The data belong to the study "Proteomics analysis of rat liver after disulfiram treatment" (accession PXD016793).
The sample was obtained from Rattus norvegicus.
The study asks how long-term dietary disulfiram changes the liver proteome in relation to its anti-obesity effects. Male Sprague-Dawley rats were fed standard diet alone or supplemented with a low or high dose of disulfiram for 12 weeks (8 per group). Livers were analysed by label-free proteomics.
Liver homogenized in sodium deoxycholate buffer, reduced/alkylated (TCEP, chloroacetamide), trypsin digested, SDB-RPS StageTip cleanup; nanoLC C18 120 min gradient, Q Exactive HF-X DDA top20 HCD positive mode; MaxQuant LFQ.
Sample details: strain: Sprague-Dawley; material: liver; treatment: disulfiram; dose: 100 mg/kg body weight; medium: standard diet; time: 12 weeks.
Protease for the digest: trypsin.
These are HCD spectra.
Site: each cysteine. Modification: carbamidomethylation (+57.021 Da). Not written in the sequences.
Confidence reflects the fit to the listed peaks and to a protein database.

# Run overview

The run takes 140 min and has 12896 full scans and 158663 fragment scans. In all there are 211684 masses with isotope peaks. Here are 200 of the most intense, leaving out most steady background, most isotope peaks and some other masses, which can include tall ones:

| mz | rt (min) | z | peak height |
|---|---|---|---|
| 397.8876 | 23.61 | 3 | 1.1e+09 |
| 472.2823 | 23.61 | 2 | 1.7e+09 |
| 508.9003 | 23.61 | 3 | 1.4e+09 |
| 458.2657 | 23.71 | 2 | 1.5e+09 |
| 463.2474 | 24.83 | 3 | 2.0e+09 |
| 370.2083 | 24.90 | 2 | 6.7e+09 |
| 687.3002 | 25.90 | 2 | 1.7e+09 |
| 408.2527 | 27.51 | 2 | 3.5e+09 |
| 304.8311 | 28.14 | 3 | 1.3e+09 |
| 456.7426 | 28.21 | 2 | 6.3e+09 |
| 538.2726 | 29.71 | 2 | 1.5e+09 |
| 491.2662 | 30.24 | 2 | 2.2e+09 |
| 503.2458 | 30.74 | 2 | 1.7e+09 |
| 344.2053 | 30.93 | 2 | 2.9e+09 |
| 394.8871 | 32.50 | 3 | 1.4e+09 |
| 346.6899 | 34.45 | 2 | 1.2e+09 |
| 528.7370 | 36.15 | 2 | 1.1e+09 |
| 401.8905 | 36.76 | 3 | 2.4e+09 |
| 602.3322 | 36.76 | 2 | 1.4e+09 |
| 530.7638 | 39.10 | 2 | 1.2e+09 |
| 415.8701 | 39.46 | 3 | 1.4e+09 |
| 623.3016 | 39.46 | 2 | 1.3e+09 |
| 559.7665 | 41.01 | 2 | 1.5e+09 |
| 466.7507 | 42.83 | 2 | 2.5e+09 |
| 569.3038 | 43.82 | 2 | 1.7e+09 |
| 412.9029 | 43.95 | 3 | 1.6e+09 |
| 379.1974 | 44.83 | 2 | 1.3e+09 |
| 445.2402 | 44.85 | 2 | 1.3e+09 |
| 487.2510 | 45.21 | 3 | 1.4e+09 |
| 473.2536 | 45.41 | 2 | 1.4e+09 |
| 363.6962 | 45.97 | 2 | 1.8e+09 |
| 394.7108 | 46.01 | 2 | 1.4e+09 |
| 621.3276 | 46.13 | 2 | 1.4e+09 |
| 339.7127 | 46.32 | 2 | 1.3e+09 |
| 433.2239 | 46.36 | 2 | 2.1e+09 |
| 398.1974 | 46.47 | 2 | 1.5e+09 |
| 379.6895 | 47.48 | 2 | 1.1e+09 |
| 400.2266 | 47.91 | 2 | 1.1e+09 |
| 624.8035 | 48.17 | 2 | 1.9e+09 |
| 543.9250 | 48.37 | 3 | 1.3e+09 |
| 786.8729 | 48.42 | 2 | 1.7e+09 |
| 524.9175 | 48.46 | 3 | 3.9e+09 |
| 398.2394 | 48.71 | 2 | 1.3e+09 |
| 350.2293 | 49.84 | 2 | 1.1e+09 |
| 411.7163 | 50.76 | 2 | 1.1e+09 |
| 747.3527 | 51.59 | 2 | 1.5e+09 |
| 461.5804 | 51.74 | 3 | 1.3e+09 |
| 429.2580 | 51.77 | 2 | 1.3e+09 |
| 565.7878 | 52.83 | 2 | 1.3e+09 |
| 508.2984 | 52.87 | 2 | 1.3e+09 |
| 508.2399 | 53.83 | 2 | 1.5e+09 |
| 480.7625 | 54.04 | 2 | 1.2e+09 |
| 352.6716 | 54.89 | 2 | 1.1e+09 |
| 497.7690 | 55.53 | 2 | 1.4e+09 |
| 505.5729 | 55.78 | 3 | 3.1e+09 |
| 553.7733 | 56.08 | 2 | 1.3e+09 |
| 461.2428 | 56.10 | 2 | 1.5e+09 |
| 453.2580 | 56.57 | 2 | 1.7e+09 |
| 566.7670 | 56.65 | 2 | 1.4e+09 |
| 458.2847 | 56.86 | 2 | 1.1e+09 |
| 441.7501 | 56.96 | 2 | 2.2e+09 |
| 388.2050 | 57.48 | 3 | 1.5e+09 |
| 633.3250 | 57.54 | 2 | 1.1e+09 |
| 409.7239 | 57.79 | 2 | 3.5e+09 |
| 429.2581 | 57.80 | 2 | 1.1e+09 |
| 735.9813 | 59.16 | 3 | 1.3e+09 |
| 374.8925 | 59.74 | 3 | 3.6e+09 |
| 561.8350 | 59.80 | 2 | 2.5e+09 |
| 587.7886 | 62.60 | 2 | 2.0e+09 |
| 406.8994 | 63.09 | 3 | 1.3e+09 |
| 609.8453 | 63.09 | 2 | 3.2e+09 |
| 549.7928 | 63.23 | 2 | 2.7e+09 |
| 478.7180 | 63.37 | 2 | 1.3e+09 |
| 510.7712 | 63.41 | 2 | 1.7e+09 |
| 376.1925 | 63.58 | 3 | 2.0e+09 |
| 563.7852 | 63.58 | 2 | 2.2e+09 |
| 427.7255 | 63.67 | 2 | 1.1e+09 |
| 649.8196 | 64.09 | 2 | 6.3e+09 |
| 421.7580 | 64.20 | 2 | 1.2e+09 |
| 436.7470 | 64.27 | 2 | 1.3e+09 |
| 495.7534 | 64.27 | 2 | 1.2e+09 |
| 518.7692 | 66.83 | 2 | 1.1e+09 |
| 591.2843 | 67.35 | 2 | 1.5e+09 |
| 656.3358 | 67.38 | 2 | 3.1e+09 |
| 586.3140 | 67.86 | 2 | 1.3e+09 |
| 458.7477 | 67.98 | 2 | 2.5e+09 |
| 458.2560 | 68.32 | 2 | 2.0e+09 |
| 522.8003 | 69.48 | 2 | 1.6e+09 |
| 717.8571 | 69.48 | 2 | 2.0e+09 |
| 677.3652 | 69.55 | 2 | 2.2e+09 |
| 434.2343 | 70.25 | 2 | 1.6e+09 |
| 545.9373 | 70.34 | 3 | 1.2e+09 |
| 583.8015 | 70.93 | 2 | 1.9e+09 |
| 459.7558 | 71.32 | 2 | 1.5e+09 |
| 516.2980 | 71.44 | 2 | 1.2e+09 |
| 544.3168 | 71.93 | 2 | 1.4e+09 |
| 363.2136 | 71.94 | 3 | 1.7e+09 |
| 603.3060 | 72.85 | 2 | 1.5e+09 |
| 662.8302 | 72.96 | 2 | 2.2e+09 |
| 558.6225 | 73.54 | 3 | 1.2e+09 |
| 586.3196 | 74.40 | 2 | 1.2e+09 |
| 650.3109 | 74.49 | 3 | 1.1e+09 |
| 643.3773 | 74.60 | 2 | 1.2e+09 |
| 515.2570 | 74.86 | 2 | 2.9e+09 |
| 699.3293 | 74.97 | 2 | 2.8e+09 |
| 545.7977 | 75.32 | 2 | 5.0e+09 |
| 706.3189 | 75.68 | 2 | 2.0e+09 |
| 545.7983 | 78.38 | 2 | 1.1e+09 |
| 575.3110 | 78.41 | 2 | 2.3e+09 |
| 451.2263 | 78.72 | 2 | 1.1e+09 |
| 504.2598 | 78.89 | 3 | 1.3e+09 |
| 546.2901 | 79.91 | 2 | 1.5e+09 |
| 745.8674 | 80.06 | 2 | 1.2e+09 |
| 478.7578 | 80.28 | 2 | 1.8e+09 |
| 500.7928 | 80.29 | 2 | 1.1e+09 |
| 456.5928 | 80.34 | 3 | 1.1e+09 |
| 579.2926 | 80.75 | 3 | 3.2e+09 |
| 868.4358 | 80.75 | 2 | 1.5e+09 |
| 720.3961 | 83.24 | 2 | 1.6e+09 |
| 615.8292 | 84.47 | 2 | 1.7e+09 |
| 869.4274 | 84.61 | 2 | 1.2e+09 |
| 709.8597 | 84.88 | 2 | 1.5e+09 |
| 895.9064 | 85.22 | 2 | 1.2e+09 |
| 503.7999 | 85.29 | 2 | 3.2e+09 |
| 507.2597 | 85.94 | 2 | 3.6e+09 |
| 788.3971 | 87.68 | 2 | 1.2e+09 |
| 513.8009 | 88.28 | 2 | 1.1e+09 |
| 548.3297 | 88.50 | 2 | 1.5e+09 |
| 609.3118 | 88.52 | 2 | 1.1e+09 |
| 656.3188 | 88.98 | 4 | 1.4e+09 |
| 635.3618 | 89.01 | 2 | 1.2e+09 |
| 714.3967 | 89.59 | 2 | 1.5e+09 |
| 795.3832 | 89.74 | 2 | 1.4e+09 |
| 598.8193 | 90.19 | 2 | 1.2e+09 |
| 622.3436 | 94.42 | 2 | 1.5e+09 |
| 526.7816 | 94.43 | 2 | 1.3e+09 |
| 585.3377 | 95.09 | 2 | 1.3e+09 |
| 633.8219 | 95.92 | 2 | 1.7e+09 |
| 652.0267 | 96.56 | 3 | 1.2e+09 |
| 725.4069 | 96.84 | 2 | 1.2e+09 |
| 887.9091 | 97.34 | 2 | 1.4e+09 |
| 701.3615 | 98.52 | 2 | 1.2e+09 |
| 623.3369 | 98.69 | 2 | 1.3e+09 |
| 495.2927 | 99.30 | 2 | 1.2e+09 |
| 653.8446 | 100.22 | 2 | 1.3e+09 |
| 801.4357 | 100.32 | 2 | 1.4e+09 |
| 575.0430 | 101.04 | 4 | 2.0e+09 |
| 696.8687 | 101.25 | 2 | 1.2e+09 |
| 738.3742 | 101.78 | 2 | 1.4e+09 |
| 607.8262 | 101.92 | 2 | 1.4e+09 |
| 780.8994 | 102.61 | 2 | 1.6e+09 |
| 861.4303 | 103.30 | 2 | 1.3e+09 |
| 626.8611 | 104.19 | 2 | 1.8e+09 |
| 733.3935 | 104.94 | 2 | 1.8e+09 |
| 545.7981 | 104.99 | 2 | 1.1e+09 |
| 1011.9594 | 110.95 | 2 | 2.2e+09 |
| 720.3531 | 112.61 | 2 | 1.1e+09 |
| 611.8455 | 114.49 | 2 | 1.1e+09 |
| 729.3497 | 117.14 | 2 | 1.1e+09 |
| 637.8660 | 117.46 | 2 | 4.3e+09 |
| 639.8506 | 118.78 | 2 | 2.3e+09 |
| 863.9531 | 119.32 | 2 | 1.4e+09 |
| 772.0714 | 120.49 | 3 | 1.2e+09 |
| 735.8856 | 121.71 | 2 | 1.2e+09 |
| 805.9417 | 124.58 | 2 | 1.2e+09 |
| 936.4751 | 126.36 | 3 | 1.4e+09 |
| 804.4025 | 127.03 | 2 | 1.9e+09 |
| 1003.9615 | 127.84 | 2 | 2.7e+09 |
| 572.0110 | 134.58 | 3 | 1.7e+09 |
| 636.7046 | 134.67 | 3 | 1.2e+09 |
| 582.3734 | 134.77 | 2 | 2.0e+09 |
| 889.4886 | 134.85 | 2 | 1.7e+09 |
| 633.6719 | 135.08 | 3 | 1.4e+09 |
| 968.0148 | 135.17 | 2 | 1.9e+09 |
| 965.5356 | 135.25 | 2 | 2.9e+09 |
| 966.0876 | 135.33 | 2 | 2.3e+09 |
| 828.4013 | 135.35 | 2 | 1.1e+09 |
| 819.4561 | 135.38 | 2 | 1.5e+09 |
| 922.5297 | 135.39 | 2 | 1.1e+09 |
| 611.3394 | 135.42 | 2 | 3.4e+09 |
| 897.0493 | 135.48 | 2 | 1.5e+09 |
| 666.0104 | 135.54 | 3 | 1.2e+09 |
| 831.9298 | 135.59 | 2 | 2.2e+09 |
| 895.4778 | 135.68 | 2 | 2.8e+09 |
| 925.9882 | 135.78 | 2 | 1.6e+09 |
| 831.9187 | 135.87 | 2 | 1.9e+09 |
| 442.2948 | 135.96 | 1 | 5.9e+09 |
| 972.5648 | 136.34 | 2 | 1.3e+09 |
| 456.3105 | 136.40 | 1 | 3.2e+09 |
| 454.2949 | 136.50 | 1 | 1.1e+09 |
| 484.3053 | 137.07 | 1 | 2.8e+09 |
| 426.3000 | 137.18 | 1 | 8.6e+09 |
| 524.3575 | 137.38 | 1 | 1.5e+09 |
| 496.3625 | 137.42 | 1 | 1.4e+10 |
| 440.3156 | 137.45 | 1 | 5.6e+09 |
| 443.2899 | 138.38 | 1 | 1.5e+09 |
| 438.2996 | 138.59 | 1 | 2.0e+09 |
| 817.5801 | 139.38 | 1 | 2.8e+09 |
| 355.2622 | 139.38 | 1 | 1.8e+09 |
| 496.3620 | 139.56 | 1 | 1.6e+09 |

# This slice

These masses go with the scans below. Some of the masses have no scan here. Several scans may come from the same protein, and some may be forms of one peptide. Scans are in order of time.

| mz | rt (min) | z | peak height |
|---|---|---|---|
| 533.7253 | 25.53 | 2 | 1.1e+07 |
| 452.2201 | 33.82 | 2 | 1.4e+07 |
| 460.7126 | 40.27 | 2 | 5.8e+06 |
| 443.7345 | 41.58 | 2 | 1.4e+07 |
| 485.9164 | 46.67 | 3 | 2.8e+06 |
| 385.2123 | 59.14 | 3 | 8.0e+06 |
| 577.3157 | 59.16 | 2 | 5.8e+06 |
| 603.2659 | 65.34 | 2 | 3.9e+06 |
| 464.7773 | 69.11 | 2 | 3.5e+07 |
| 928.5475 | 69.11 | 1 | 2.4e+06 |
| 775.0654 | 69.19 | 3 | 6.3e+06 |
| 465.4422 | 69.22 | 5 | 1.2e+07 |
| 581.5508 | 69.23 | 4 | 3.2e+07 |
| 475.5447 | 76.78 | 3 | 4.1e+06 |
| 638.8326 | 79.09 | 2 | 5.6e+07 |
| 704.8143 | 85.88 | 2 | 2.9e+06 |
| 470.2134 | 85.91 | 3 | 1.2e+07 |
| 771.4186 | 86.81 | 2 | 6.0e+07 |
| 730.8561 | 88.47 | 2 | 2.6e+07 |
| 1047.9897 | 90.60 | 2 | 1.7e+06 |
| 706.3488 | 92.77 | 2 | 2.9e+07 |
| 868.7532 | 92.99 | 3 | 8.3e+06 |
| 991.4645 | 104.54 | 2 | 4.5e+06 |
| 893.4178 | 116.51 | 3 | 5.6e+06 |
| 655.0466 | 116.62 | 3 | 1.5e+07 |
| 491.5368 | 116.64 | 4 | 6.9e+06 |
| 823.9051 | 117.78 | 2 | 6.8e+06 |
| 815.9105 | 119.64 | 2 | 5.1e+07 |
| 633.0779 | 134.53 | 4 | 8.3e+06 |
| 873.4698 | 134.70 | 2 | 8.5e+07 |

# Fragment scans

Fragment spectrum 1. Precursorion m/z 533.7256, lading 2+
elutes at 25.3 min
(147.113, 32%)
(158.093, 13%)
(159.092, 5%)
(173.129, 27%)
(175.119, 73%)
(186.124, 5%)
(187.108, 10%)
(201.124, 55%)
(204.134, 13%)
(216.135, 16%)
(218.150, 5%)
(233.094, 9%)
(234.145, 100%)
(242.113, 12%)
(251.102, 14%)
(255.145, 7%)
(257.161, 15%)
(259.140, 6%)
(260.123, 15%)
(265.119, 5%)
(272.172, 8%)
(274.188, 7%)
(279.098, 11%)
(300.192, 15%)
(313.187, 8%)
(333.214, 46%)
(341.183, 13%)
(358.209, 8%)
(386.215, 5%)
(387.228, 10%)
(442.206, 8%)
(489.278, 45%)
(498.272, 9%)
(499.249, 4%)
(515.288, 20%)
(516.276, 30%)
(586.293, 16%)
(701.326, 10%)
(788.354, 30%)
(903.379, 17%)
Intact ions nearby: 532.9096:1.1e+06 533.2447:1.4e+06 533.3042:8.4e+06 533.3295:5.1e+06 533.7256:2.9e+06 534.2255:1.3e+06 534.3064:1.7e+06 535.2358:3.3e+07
Candidate: YDSDAENPR (prob. 0.99)
Peaks accounted for: 175.12 is y1, 788.35 is y7, 903.38 is y8, 586.29 is y5, 251.10 is a2, 158.09 is y1-NH3, 279.10 is b2, 701.33 is y6, 272.17 is y2, 255.15 is y2-NH3, 386.22 is y3

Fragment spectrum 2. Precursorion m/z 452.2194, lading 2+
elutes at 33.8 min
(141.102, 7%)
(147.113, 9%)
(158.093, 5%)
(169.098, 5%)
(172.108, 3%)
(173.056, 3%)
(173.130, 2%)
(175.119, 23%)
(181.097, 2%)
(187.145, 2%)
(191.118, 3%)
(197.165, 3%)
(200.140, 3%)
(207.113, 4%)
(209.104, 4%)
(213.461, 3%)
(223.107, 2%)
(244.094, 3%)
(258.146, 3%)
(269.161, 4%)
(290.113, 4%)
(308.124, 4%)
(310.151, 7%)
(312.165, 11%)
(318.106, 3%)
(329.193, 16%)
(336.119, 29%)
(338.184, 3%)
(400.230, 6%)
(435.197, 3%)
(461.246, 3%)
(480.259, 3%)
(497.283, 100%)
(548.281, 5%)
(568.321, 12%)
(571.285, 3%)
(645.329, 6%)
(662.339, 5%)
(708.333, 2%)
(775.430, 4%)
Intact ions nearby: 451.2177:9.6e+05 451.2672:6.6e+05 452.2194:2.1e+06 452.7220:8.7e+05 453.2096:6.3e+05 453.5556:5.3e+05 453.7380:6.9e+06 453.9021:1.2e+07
Candidate: GDYAPAPGR (prob. 0.99)
Peaks accounted for: 497.28 is y5, 336.12 is b3, 175.12 is y1, 329.19 is y3, 568.32 is y6, 312.17 is y3-NH3, 141.10 is int AP-CO, 400.23 is y4, 158.09 is y1-NH3, 169.10 is int AP, 308.12 is a3, 480.26 is y5-NH3, 318.11 is b3-H2O, 173.06 is b2

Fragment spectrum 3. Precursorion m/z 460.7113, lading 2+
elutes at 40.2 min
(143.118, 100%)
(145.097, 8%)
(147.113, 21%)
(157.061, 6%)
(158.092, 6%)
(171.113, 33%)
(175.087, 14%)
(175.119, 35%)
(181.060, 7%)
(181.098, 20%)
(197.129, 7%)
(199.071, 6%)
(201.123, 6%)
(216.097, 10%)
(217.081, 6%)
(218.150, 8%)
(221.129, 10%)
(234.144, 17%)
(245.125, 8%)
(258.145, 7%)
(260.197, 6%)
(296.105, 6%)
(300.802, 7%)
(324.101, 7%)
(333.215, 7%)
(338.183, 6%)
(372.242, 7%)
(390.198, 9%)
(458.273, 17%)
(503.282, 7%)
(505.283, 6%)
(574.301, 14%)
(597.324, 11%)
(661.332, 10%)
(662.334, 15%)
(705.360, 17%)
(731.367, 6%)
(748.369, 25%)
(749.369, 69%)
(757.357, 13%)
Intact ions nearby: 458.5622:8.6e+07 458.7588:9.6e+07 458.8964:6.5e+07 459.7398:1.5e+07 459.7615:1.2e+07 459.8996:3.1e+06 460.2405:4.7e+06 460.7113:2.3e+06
Candidate: YCYTVSK (prob. 0.90)
Peaks accounted for: 147.11 is y1, 234.14 is y2, 757.36 is y6, 597.32 is y5, 324.10 is b2, 333.22 is y3, 296.11 is a2

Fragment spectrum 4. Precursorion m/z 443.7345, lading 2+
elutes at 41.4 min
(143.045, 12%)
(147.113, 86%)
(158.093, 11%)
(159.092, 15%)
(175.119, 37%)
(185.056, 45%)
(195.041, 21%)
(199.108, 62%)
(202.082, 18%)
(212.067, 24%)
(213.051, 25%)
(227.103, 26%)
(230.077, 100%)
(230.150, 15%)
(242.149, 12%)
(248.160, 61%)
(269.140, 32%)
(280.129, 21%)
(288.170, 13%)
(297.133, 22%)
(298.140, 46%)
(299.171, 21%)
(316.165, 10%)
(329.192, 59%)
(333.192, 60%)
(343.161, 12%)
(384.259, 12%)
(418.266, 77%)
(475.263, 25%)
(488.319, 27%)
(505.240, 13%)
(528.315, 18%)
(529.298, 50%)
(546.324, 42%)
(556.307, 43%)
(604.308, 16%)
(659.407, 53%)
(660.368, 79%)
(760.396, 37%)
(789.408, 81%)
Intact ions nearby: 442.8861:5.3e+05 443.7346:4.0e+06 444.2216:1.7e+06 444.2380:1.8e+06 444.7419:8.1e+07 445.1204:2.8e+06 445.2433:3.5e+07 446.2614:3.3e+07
Candidate: PEGDVTLR (prob. 0.98)
Peaks accounted for: 789.41 is y7, 660.37 is y6, 199.11 is a2, 175.12 is y1, 488.32 is y4, 227.10 is b2, 158.09 is y1-NH3

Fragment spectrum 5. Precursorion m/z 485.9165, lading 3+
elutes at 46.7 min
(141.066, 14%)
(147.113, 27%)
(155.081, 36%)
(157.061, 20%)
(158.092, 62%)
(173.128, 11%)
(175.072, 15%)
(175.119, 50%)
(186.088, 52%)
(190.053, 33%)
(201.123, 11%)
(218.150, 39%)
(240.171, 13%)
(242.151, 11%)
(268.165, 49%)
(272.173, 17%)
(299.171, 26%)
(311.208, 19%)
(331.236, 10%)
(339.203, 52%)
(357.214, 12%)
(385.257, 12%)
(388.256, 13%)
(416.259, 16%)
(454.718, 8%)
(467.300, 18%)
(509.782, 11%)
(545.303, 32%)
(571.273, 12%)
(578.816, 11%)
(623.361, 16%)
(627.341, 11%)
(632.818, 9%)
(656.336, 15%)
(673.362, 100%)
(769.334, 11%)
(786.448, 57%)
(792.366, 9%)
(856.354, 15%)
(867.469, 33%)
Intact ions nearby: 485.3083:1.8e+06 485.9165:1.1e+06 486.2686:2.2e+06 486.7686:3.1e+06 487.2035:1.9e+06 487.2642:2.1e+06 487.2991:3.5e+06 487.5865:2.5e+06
Candidate: SDPPEAHVTLHPR (prob. 0.65); alternatively other (prob. 0.35)
Peaks accounted for: 158.09 is y1-NH3, 175.12 is y1, 272.17 is y2, 623.36 is y5, 175.07 is a2, 578.82 is y10^2, 627.34 is y11^2

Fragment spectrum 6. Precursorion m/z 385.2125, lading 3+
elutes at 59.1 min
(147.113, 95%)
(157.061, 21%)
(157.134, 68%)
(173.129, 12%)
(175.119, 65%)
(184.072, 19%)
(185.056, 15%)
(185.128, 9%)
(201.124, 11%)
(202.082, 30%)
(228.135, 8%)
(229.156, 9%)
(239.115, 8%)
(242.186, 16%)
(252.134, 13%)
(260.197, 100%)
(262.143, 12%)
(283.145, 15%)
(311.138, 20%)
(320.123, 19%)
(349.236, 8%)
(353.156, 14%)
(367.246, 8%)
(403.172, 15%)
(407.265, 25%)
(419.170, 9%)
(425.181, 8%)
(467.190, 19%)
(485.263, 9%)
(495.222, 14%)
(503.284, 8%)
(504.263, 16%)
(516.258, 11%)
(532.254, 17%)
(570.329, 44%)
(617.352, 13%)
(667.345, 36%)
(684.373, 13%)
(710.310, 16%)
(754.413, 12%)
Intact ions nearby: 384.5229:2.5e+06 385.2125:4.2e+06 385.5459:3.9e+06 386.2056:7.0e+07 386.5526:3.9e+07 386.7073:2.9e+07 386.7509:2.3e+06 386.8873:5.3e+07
Candidate: ALNTHIEDLK (prob. 0.99)
Peaks accounted for: 260.20 is y2, 147.11 is y1, 157.13 is a2, 242.19 is y2-H2O, 504.26 is y4, 353.16 is int NTH, 495.22 is int HIED, 617.35 is y5, 754.41 is y6, 185.13 is b2

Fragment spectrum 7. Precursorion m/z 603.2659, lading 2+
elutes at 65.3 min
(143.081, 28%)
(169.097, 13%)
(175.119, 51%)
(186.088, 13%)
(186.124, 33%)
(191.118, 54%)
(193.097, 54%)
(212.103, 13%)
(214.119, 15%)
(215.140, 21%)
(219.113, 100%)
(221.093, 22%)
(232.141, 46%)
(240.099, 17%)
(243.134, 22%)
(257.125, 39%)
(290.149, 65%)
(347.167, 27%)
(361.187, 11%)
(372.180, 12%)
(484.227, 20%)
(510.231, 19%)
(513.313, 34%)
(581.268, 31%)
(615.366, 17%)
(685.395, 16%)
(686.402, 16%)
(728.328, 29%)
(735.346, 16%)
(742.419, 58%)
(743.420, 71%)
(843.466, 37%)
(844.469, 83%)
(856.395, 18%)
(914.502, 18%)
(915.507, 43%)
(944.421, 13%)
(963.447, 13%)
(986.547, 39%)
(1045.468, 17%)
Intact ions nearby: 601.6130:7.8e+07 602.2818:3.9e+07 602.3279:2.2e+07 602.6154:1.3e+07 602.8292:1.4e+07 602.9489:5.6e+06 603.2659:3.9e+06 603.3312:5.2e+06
Candidate: GYEQFAYDGR (prob. 0.99)
Peaks accounted for: 193.10 is a2, 175.12 is y1, 232.14 is y2, 581.27 is y5, 347.17 is y3, 221.09 is b2, 510.23 is y4, 856.40 is y7
Likely interfering peptide: FAAATGATPIAGR/2 at m/z 602.33, with 219.11 is b2, 290.15 is b3, 361.19 is b4, 513.31 is y5, 685.40 is y7, 742.42 is y8, 843.47 is y9, 914.50 is y10

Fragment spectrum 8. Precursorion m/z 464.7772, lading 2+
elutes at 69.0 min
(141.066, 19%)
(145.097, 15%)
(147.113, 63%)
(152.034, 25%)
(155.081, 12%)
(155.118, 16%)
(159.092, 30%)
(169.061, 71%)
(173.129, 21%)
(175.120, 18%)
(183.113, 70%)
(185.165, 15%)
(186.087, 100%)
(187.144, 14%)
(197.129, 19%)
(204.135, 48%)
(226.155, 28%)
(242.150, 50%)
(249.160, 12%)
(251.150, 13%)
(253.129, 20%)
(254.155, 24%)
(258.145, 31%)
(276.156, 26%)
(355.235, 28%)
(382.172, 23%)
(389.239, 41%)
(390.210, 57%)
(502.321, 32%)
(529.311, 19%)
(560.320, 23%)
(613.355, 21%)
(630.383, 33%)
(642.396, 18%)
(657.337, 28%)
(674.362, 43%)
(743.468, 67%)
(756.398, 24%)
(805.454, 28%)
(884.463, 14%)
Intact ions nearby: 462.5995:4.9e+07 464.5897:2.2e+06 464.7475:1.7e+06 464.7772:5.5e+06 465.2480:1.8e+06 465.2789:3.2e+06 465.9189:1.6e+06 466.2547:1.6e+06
Candidate: GQLQILEK (prob. 0.99)
Peaks accounted for: 186.09 is b2, 169.06 is b2-NH3, 743.47 is y6, 147.11 is y1, 389.24 is y3, 630.38 is y5, 502.32 is y4, 258.15 is y2-H2O, 355.24 is int LQI, 276.16 is y2, 613.36 is y5-NH3

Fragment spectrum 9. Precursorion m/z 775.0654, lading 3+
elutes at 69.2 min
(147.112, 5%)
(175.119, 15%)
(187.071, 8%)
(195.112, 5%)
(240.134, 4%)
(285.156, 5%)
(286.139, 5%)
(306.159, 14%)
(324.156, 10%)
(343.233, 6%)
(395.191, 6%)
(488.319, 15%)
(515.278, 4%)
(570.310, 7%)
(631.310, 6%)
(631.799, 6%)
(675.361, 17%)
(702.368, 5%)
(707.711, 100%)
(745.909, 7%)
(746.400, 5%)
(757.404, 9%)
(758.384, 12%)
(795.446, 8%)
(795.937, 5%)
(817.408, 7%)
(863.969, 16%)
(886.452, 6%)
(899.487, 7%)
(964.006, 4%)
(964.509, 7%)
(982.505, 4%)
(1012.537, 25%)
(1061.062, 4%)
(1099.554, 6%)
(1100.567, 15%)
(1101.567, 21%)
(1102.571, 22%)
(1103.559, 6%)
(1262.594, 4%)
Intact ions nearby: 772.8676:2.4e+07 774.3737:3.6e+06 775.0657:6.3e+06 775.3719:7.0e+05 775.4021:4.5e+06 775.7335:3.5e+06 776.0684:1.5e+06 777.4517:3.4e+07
Candidate: SDPPEAHVTLHPRPEGDVTLR (prob. 0.99)
Peaks accounted for: 707.71 is y19^3, 1012.54 is y18^2, 675.36 is y18^3, 863.97 is y15^2, 488.32 is y4, 175.12 is y1, 324.16 is int PPE, 795.45 is y14^2, 964.51 is y17^2 13C, 745.91 is y13^2, 899.49 is y16^2, 570.31 is y10^2, 886.45 is y8, 395.19 is int PPEA, 964.01 is y17^2, 1061.06 is y19^2

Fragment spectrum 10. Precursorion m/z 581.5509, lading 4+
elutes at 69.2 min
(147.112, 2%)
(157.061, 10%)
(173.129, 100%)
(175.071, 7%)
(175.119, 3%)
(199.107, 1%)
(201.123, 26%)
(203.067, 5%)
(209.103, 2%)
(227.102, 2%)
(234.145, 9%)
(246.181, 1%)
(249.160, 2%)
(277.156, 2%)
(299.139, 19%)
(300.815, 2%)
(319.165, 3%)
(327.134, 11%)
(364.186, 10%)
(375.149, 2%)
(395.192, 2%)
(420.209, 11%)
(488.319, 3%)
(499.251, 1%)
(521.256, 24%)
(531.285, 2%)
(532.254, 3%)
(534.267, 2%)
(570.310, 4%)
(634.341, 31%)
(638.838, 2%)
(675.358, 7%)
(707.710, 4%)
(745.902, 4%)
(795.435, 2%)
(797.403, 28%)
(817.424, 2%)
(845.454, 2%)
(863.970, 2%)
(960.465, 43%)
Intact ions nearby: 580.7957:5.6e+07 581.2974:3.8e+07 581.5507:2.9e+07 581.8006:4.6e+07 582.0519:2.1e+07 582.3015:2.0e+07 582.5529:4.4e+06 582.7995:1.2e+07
The same neutral mass as scan 9, at another charge and at about the same time. Recurring here: scan 9's y1, y4, y10^2, y13^2, y14^2, y15^2, y18^3 and y19^3.
Candidate: SDPPEAHVTLHPRPEGDVTLR (prob. 0.90)
Peaks accounted for: 675.36 is y18^3, 175.07 is a2, 203.07 is b2, 570.31 is y10^2, 707.71 is y19^3, 745.90 is y13^2, 175.12 is y1, 488.32 is y4, 863.97 is y15^2, 638.84 is y11^2, 795.44 is y14^2
Likely interfering peptide: SIYYITGESK/2 at m/z 580.80, with 147.11 is y1, 201.12 is b2, 234.15 is y2, 364.19 is b3, 420.21 is y4, 521.26 is y5, 634.34 is y6, 797.40 is y7, 960.47 is y8

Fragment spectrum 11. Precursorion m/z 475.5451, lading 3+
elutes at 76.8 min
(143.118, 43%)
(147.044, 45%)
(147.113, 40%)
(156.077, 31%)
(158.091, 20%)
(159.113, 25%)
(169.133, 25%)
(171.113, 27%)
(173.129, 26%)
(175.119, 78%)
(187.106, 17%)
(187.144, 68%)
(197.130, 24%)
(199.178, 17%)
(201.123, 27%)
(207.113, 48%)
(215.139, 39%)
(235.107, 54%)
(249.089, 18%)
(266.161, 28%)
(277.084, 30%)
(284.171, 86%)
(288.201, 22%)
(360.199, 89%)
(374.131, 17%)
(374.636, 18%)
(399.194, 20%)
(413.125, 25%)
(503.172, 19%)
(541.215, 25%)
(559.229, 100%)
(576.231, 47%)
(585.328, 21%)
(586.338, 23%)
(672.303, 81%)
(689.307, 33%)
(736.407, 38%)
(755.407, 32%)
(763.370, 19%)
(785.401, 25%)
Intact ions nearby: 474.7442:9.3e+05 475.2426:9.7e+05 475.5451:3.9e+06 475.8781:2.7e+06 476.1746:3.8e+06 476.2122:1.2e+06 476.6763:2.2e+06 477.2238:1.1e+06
Candidate: M[Oxidation]ESFELLCDHK (prob. 0.99)
Peaks accounted for: 559.23 is y4, 284.17 is y2, 672.30 is y5, 576.23 is b5-CH4SO, 147.11 is y1, 277.08 is b2, 266.16 is y2-H2O, 541.22 is y4-H2O, 785.40 is y6, 413.13 is int CDH, 399.19 is y3, 249.09 is a2

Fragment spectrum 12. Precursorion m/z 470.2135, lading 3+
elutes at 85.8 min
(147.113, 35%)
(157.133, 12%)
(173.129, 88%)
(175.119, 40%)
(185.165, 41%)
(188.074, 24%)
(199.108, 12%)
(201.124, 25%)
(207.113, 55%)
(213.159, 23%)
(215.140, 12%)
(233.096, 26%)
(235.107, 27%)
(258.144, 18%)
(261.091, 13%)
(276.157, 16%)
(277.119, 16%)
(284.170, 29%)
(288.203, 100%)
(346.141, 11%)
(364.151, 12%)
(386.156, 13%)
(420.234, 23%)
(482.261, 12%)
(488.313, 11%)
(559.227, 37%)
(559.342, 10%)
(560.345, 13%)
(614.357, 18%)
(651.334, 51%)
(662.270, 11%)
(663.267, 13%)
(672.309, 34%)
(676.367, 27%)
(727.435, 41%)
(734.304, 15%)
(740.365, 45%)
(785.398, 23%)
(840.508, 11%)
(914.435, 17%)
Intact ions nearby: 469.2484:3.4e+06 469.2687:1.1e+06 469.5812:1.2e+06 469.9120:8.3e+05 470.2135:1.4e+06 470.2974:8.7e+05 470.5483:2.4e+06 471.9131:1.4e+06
Against scan 11, this peptide measures about 15.99 Da lighter. Recurring here: scan 11's y1, y2, y4, y5 and y6. Shifted by that mass: that scan's b2 to 261.09.
Candidate: MESFELLCDHK (prob. 0.99)
Peaks accounted for: 559.23 is y4, 147.11 is y1, 672.31 is y5, 284.17 is y2, 233.10 is a2, 785.40 is y6, 914.44 is y7, 261.09 is b2, 364.15 is int ESF, 346.14 is int ESF-H2O

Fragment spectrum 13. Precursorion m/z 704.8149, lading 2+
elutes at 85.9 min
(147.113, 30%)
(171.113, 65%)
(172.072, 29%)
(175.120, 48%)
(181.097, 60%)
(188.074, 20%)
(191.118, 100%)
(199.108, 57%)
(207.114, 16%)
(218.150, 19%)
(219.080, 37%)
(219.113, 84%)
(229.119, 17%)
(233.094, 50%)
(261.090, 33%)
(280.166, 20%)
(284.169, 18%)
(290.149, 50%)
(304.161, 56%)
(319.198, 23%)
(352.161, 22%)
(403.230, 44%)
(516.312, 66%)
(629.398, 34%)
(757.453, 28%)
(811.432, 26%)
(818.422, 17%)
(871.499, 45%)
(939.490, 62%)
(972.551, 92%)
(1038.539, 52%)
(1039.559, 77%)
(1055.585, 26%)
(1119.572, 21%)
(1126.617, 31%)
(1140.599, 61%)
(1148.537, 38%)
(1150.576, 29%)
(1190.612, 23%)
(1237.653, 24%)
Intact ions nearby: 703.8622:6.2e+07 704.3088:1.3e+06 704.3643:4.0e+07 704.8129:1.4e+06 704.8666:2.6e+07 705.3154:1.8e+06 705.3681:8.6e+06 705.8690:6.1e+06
The same neutral mass as scan 12, at another charge and at about the same time. The peaks in common include that scan's b2, y1 and y2.
Candidate: MESFELLCDHK (prob. 0.90)
Peaks accounted for: 233.09 is a2, 1148.54 is y9, 261.09 is b2, 147.11 is y1, 284.17 is y2
Likely interfering peptide: AFAM[Oxidation]TNQILVER/2 at m/z 704.87, with 175.12 is y1, 219.11 is b2, 290.15 is b3, 304.16 is y2, 403.23 is y3, 516.31 is y4, 629.40 is y5, 757.45 is y6, 871.50 is y7, 972.55 is y8, 1190.61 is y10

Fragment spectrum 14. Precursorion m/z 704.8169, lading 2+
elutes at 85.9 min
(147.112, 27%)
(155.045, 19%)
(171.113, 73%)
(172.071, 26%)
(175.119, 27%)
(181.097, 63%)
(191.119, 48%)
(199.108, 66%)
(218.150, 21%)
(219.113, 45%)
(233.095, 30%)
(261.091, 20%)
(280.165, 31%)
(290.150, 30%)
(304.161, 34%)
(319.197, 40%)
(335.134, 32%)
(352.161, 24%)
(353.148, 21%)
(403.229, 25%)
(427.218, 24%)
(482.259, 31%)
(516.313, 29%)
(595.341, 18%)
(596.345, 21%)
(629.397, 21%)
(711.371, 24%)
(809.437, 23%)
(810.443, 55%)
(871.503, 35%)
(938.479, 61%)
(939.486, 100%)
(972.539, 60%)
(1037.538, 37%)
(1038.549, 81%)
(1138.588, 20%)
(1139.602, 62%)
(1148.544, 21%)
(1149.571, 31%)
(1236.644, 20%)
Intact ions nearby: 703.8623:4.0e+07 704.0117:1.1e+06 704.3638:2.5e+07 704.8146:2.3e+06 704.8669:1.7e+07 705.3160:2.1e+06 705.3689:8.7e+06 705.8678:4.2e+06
Same precursor as scan 13 and at about the same time. Shared peaks include that scan's b2, y1 and y9.
Candidate: MESFELLCDHK (prob. 0.60); alternatively other (prob. 0.40)
Peaks accounted for: 233.10 is a2, 147.11 is y1, 1148.54 is y9, 261.09 is b2
Likely interfering peptide: AFAM[Oxidation]TNQILVER/2 at m/z 704.87, with 175.12 is y1, 219.11 is b2, 290.15 is b3, 304.16 is y2, 403.23 is y3, 516.31 is y4, 629.40 is y5, 871.50 is y7

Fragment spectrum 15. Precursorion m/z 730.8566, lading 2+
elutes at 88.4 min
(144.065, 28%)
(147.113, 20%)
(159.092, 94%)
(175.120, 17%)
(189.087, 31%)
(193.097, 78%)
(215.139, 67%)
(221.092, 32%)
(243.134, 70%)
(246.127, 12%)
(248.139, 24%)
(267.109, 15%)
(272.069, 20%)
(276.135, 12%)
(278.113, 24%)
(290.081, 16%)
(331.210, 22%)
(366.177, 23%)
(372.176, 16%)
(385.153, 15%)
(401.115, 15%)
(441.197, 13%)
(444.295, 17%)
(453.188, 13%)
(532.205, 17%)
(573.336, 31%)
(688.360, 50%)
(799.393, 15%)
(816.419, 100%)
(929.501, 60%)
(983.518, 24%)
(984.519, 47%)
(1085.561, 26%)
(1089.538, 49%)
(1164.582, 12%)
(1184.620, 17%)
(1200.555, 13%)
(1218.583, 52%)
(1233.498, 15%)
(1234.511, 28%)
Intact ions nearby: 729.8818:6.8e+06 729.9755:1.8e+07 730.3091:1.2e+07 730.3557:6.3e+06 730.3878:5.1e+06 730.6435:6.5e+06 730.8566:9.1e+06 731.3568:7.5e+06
Candidate: LEECIQDELGVR (prob. 0.99)
Peaks accounted for: 816.42 is y7, 243.13 is b2, 215.14 is a2, 929.50 is y8, 1218.58 is y10, 688.36 is y6, 1089.54 is y9, 573.34 is y5, 331.21 is y3, 272.07 is int EC-H2O, 532.21 is b4, 444.30 is y4, 175.12 is y1, 372.18 is b3, 290.08 is int EC, 799.39 is y7-NH3, 1200.56 is y10-H2O

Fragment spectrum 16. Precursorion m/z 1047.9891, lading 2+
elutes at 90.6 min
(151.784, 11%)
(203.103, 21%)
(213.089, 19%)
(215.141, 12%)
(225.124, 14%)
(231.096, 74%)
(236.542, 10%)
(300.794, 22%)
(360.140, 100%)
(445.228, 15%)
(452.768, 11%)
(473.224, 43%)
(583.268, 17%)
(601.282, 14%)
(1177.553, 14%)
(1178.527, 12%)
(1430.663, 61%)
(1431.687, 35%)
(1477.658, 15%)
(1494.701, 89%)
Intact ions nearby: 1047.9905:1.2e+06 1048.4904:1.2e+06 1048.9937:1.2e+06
Candidate: TEELQPGYSVSNYM[Oxidation]YVAK (prob. 0.90)
Peaks accounted for: 360.14 is b3, 1494.70 is y13, 231.10 is b2, 473.22 is b4, 203.10 is a2, 213.09 is b2-H2O, 583.27 is b5-H2O, 445.23 is a4, 1477.66 is y13-NH3, 1177.55 is y10, 601.28 is b5

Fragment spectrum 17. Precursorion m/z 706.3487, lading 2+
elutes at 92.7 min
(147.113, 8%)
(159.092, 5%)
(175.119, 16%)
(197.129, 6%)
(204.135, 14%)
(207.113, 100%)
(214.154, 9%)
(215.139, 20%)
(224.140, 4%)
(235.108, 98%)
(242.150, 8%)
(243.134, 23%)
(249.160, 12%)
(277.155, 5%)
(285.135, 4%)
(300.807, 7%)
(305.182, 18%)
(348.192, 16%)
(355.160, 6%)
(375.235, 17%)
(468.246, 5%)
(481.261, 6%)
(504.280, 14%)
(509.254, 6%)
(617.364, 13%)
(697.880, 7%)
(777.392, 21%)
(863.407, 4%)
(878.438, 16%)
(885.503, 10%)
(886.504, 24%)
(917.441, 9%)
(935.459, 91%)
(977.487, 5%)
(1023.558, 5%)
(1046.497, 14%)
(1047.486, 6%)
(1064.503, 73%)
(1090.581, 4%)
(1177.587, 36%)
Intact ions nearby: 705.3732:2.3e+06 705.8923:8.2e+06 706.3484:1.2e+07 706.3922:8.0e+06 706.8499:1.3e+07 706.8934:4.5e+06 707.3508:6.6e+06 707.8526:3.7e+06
Candidate: AYLEGTCLESLR (prob. 0.99)
Peaks accounted for: 207.11 is a2, 235.11 is b2, 935.46 is y8, 1064.50 is y9, 1177.59 is y10, 243.13 is int LE, 777.39 is y6, 215.14 is int LE-CO, 375.24 is y3, 175.12 is y1, 878.44 is y7, 348.19 is b3, 504.28 is y4, 1046.50 is y9-H2O, 617.36 is y5, 249.16 is int YL-CO, 1047.49 is y9-NH3, 277.16 is int YL

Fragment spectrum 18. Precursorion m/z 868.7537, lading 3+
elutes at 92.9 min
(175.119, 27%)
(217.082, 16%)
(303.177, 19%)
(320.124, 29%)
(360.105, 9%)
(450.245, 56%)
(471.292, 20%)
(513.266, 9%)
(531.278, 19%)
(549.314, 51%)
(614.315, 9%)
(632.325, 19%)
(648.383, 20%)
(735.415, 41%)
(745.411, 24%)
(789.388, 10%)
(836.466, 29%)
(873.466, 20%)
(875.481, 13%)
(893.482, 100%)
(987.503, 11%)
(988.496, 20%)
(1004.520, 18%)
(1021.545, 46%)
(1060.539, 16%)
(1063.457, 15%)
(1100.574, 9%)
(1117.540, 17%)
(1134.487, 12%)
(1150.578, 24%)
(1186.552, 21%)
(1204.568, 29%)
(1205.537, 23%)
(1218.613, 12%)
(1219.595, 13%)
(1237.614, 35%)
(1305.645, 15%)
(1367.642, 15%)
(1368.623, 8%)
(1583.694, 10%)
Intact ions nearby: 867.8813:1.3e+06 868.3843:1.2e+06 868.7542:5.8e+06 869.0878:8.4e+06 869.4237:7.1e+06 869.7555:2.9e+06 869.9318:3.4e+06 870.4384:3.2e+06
Candidate: KSDSLTLQDESYSEQGTSVVFQR (prob. 0.99)
Peaks accounted for: 893.48 is y8, 450.25 is y3, 549.31 is y4, 1021.55 is y9, 735.42 is y6, 1237.61 is y11, 836.47 is y7, 1204.57 is b11, 175.12 is y1, 745.41 is b7, 1150.58 is y10, 1186.55 is b11-H2O, 648.38 is y5, 988.50 is b9, 873.47 is b8, 632.33 is b6, 303.18 is y2, 531.28 is b5, 1004.52 is y9-NH3, 1117.54 is b10, 217.08 is int ES, 1367.64 is b12, 875.48 is y8-H2O, 1219.60 is y11-H2O, 1583.69 is b14, 614.32 is b6-H2O, 513.27 is b5-H2O
Likely interfering peptide: FGDLSSASAIM[Oxidation]GNPQVK/2 at m/z 869.43, with 320.12 is b3, 471.29 is y4, 789.39 is y7, 1060.54 is y10, 1218.61 is y12, 1305.65 is y13

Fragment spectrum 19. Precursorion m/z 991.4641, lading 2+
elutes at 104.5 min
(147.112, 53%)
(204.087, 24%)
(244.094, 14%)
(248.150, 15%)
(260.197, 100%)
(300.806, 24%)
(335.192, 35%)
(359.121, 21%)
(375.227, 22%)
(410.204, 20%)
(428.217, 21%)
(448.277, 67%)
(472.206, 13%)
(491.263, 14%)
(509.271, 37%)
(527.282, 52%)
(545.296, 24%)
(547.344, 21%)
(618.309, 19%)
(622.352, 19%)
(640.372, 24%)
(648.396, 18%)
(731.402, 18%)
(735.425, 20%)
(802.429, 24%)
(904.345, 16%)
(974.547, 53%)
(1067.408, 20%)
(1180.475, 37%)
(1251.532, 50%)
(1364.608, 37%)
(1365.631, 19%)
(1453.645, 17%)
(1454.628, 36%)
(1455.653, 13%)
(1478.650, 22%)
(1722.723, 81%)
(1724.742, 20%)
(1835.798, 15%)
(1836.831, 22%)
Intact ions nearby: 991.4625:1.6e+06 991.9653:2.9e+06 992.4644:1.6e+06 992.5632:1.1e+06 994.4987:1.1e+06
Candidate: [Gln->pyro-Glu]-QDAYDGRDYIALNEDLK (prob. 0.99)
Peaks accounted for: 260.20 is y2, 1722.72 is b15, 147.11 is y1, 1251.53 is b11, 1180.48 is b10, 1364.61 is b12, 802.43 is y7, 375.23 is y3, 1478.65 is b13, 359.12 is int NED, 428.22 is int ALNE, 1067.41 is b9, 618.31 is y5, 731.40 is y6, 904.35 is b8, 1835.80 is b16, 244.09 is int NE, 472.21 is int LNED

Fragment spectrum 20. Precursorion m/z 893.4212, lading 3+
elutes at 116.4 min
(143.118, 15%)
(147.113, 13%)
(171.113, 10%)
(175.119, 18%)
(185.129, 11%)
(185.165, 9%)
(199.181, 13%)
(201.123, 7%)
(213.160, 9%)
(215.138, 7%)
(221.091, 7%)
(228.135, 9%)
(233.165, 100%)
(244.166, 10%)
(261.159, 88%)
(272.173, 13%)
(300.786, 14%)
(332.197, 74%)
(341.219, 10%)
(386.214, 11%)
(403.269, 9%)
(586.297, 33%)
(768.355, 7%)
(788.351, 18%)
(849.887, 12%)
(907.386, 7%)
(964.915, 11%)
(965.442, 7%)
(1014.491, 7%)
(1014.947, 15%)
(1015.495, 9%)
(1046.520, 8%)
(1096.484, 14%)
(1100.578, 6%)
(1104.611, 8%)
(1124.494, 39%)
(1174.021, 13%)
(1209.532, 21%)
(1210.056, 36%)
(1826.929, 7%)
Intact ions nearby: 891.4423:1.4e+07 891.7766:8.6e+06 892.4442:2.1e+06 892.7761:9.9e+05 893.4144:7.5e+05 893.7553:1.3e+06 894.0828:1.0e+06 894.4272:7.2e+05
Compared with scan 1, the neutral mass is about 1611.81 Da heavier. Recurring here: scan 1's y1, y2, y3, y5 and y7.
Candidate: FIAVGYVDDTEFVRYDSDAENPR (prob. 0.99)
Peaks accounted for: 233.17 is a2, 261.16 is b2, 332.20 is b3, 1124.49 is y19^2, 586.30 is y5, 1209.53 is y21^2, 175.12 is y1, 788.35 is y7, 143.12 is int AV-CO, 272.17 is y2, 1174.02 is y20^2, 849.89 is y14^2, 185.13 is int IA, 964.92 is y16^2, 386.21 is y3, 341.22 is int IAVG, 171.11 is int AV, 228.14 is int AVG, 221.09 is int GY

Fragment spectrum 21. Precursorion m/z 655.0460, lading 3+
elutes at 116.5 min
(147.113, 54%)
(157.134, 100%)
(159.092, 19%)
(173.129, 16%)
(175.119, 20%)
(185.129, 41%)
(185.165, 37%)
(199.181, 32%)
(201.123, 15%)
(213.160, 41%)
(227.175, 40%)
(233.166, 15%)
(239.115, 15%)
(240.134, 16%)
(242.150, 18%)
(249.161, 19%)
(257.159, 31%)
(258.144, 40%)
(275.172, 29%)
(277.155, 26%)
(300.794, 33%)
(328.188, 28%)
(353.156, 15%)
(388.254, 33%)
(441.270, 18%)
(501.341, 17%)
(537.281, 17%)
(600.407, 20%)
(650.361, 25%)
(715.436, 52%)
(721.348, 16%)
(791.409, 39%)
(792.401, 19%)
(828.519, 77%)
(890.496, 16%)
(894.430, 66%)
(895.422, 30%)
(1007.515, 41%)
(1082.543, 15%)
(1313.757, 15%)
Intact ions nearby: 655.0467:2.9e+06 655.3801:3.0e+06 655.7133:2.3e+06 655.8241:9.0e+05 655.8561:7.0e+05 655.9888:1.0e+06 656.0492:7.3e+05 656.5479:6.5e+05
Compared with scan 6, the neutral mass is about 809.50 Da heavier. Recurring here: that scan's b2 and y1. Shifted by that mass: scan 6's y4 to 1313.76 (y11 here).
Candidate: ALNTHIEDLKLDVLLQK (prob. 0.99)
Peaks accounted for: 157.13 is a2, 828.52 is y7, 894.43 is b8, 147.11 is y1, 715.44 is y6, 185.13 is b2, 1007.52 is b9, 213.16 is int VL, 227.18 is int LL, 258.14 is y2-NH3, 185.17 is int VL-CO, 388.25 is y3, 199.18 is int LL-CO, 257.16 is y2-H2O, 275.17 is y2, 328.19 is int LDV, 650.36 is b6, 600.41 is y5, 242.15 is int LQ, 441.27 is int LDVL, 501.34 is y4, 537.28 is b5, 239.12 is int TH, 353.16 is int NTH, 1313.76 is y11

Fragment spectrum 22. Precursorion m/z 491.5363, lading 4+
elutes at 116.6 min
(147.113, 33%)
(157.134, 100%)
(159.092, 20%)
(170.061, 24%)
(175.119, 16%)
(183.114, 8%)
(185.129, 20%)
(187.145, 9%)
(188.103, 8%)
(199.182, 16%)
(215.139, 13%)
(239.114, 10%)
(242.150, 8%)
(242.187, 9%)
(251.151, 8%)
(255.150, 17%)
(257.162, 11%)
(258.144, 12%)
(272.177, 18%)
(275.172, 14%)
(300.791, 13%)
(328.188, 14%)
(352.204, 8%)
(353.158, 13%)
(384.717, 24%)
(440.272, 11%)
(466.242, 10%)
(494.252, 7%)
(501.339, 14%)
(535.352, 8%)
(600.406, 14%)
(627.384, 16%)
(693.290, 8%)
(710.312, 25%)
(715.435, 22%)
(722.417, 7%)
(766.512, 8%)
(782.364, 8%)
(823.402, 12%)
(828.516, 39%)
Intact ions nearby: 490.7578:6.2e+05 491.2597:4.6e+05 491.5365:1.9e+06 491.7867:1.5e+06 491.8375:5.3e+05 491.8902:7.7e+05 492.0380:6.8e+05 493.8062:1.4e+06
Same neutral mass as scan 21, at another charge and at about the same time. Shared peaks include scan 21's b2, y1, y2, y4, y5, y6 and y7.
Candidate: ALNTHIEDLKLDVLLQK (prob. 0.99)
Peaks accounted for: 157.13 is a2, 828.52 is y7, 147.11 is y1, 715.44 is y6, 185.13 is b2, 328.19 is int LDV, 501.34 is y4, 600.41 is y5, 275.17 is y2, 353.16 is int NTH, 258.14 is y2-NH3, 257.16 is y2-H2O, 239.11 is int TH, 466.24 is int LNTH, 242.19 is int LK, 251.15 is int HI, 242.15 is int LQ, 535.35 is y9^2

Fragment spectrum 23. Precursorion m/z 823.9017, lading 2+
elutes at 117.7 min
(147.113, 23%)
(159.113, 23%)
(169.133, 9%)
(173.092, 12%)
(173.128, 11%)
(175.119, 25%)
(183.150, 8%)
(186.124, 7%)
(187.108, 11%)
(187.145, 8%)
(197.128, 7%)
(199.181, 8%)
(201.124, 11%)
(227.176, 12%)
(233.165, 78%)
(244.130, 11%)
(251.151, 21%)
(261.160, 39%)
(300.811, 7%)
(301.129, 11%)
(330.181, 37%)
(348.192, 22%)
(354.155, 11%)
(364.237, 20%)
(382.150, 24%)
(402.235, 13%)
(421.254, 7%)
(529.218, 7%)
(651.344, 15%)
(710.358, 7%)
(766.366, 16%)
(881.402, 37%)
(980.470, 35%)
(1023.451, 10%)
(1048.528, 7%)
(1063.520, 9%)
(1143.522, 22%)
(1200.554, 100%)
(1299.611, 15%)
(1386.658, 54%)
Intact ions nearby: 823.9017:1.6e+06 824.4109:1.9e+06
Candidate: FISVGYVDDTEFVR (prob. 0.90)
Peaks accounted for: 1200.55 is y10, 233.17 is a2, 1386.66 is y12, 261.16 is b2, 881.40 is y7, 330.18 is b3-H2O, 980.47 is y8, 175.12 is y1, 159.11 is int SV-CO, 348.19 is b3, 1143.52 is y9, 766.37 is y6, 1299.61 is y11, 651.34 is y5, 173.13 is int IS-CO, 187.11 is int SV, 244.13 is int SVG, 201.12 is int IS, 421.25 is y3

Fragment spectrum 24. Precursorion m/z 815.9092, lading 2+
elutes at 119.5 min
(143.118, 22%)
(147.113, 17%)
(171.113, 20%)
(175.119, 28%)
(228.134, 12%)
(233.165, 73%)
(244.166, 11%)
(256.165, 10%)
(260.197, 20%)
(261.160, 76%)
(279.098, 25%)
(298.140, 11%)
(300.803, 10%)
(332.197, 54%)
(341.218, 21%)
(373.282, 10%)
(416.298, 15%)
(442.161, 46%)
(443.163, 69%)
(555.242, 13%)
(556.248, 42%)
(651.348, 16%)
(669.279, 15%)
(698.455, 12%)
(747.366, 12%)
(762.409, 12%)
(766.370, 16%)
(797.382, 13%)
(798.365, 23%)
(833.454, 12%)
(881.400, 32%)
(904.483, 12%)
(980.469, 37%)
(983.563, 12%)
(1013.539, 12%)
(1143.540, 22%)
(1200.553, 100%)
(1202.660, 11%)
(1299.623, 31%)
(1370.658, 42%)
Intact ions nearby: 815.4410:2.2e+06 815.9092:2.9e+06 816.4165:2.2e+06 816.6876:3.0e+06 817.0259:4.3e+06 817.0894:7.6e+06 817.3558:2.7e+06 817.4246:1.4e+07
Against scan 20, this peptide measures about 1047.44 Da lighter. Shared peaks include that scan's b2, b3 and y1.
Candidate: FIAVGYVDDTEFVR (prob. 0.99)
Peaks accounted for: 1200.55 is y10, 261.16 is b2, 233.17 is a2, 332.20 is b3, 1370.66 is y12, 980.47 is b9, 881.40 is y7, 1299.62 is y11, 175.12 is y1, 143.12 is int AV-CO, 1143.54 is y9, 341.22 is int IAVG, 171.11 is int AV, 651.35 is b6, 766.37 is y6, 228.13 is int AVG

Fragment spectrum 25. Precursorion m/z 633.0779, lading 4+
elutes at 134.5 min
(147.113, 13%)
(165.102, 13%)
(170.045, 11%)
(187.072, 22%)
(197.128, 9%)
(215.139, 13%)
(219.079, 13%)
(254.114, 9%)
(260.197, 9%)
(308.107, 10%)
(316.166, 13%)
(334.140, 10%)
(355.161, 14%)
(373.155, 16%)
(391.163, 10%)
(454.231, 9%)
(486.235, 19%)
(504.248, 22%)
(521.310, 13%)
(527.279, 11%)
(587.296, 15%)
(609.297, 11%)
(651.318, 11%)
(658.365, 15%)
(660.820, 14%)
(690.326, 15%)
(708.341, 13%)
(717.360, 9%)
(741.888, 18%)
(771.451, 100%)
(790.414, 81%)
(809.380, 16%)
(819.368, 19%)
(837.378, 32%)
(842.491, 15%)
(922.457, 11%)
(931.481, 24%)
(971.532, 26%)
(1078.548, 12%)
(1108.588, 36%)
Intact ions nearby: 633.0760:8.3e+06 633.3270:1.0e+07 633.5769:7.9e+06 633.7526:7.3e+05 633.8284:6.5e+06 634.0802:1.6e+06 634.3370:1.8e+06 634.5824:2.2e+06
Candidate: M[Oxidation]AATLFGEIPSSTVHEALHNFLK (prob. 0.99)
Peaks accounted for: 771.45 is y6, 790.41 is y14^2, 1108.59 is y9, 837.38 is b8, 971.53 is y8, 931.48 is y17-NH3^2, 187.07 is int GE, 504.25 is b5, 486.24 is b5-H2O, 819.37 is b8-H2O, 741.89 is y13^2, 373.16 is b4-H2O, 809.38 is a8, 842.49 is y7, 690.33 is b7-H2O, 658.37 is y5, 147.11 is y1, 521.31 is y4, 219.08 is b2, 708.34 is b7, 215.14 is int TL, 527.28 is y14^3, 651.32 is b6, 609.30 is int PSSTVH, 334.14 is int FGE, 391.16 is b4, 260.20 is y2, 197.13 is int TL-H2O

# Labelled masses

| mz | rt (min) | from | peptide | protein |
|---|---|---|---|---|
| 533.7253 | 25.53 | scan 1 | YDSDAENPR | RT1.Alu |
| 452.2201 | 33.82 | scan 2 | GDYAPAPGR | RT1.Alu |
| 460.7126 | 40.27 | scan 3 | YCYTVSK | Rmdn2 |
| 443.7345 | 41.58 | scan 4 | PEGDVTLR | RT1.Alu (or a close relative) |
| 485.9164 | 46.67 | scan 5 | SDPPEAHVTLHPR (uncertain) | RT1.Alu (or a close relative), if the peptide is right |
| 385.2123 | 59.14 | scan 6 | ALNTHIEDLK | Rmdn2 |
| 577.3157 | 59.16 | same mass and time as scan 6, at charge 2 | ALNTHIEDLK | Rmdn2 |
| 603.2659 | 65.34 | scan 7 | GYEQFAYDGR | a variant or close relative of RT1.Alu |
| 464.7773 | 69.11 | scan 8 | GQLQILEK | Rmdn2 |
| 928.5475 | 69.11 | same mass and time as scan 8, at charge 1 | GQLQILEK | Rmdn2 |
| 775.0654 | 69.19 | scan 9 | SDPPEAHVTLHPRPEGDVTLR | RT1.Alu (or a close relative) |
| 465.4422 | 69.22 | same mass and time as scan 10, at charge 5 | SDPPEAHVTLHPRPEGDVTLR | RT1.Alu (or a close relative) |
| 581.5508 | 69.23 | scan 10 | SDPPEAHVTLHPRPEGDVTLR | RT1.Alu (or a close relative) |
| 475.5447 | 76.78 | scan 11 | M[Oxidation]ESFELLCDHK | Rmdn2 |
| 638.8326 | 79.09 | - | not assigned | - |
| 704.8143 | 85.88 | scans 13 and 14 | MESFELLCDHK | Rmdn2 |
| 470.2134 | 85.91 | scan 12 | MESFELLCDHK | Rmdn2 |
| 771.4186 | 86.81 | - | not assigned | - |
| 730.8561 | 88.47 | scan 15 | LEECIQDELGVR | Rmdn2 |
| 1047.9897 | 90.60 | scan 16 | TEELQPGYSVSNYM[Oxidation]YVAK | Rmdn2 |
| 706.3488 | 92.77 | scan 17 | AYLEGTCLESLR | RT1.Alu |
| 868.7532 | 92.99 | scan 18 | KSDSLTLQDESYSEQGTSVVFQR | Rmdn2 |
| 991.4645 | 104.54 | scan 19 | [Gln->pyro-Glu]-QDAYDGRDYIALNEDLK | RT1.Alu |
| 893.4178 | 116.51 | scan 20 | FIAVGYVDDTEFVRYDSDAENPR | RT1.Alu |
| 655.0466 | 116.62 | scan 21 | ALNTHIEDLKLDVLLQK | Rmdn2 |
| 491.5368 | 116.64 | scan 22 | ALNTHIEDLKLDVLLQK | Rmdn2 |
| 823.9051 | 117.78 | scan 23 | FISVGYVDDTEFVR | a variant or close relative of RT1.Alu |
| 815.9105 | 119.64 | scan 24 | FIAVGYVDDTEFVR | RT1.Alu |
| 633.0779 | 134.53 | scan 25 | M[Oxidation]AATLFGEIPSSTVHEALHNFLK | Rmdn2 |
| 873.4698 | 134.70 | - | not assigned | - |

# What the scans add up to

- Scans 1, 2, 4, 7, 9, 10, 17, 19, 20, 23 and 24: 10 peptides of Major histocompatibility complex class I (RT1.Alu, Q95577) or of its close relatives. Scan 5 may belong here too.
- Scans 3, 6, 8, 11, 12, 13, 15, 16, 18, 21, 22 and 25: 9 peptides of Regulator of microtubule dynamics protein 2 (Rmdn2, Q498D5). These scans cover residues 48-78, 103-114, 171-187, 199-209, 314-320 and 328-368 of its 412 residues. Scan 14 may belong here too.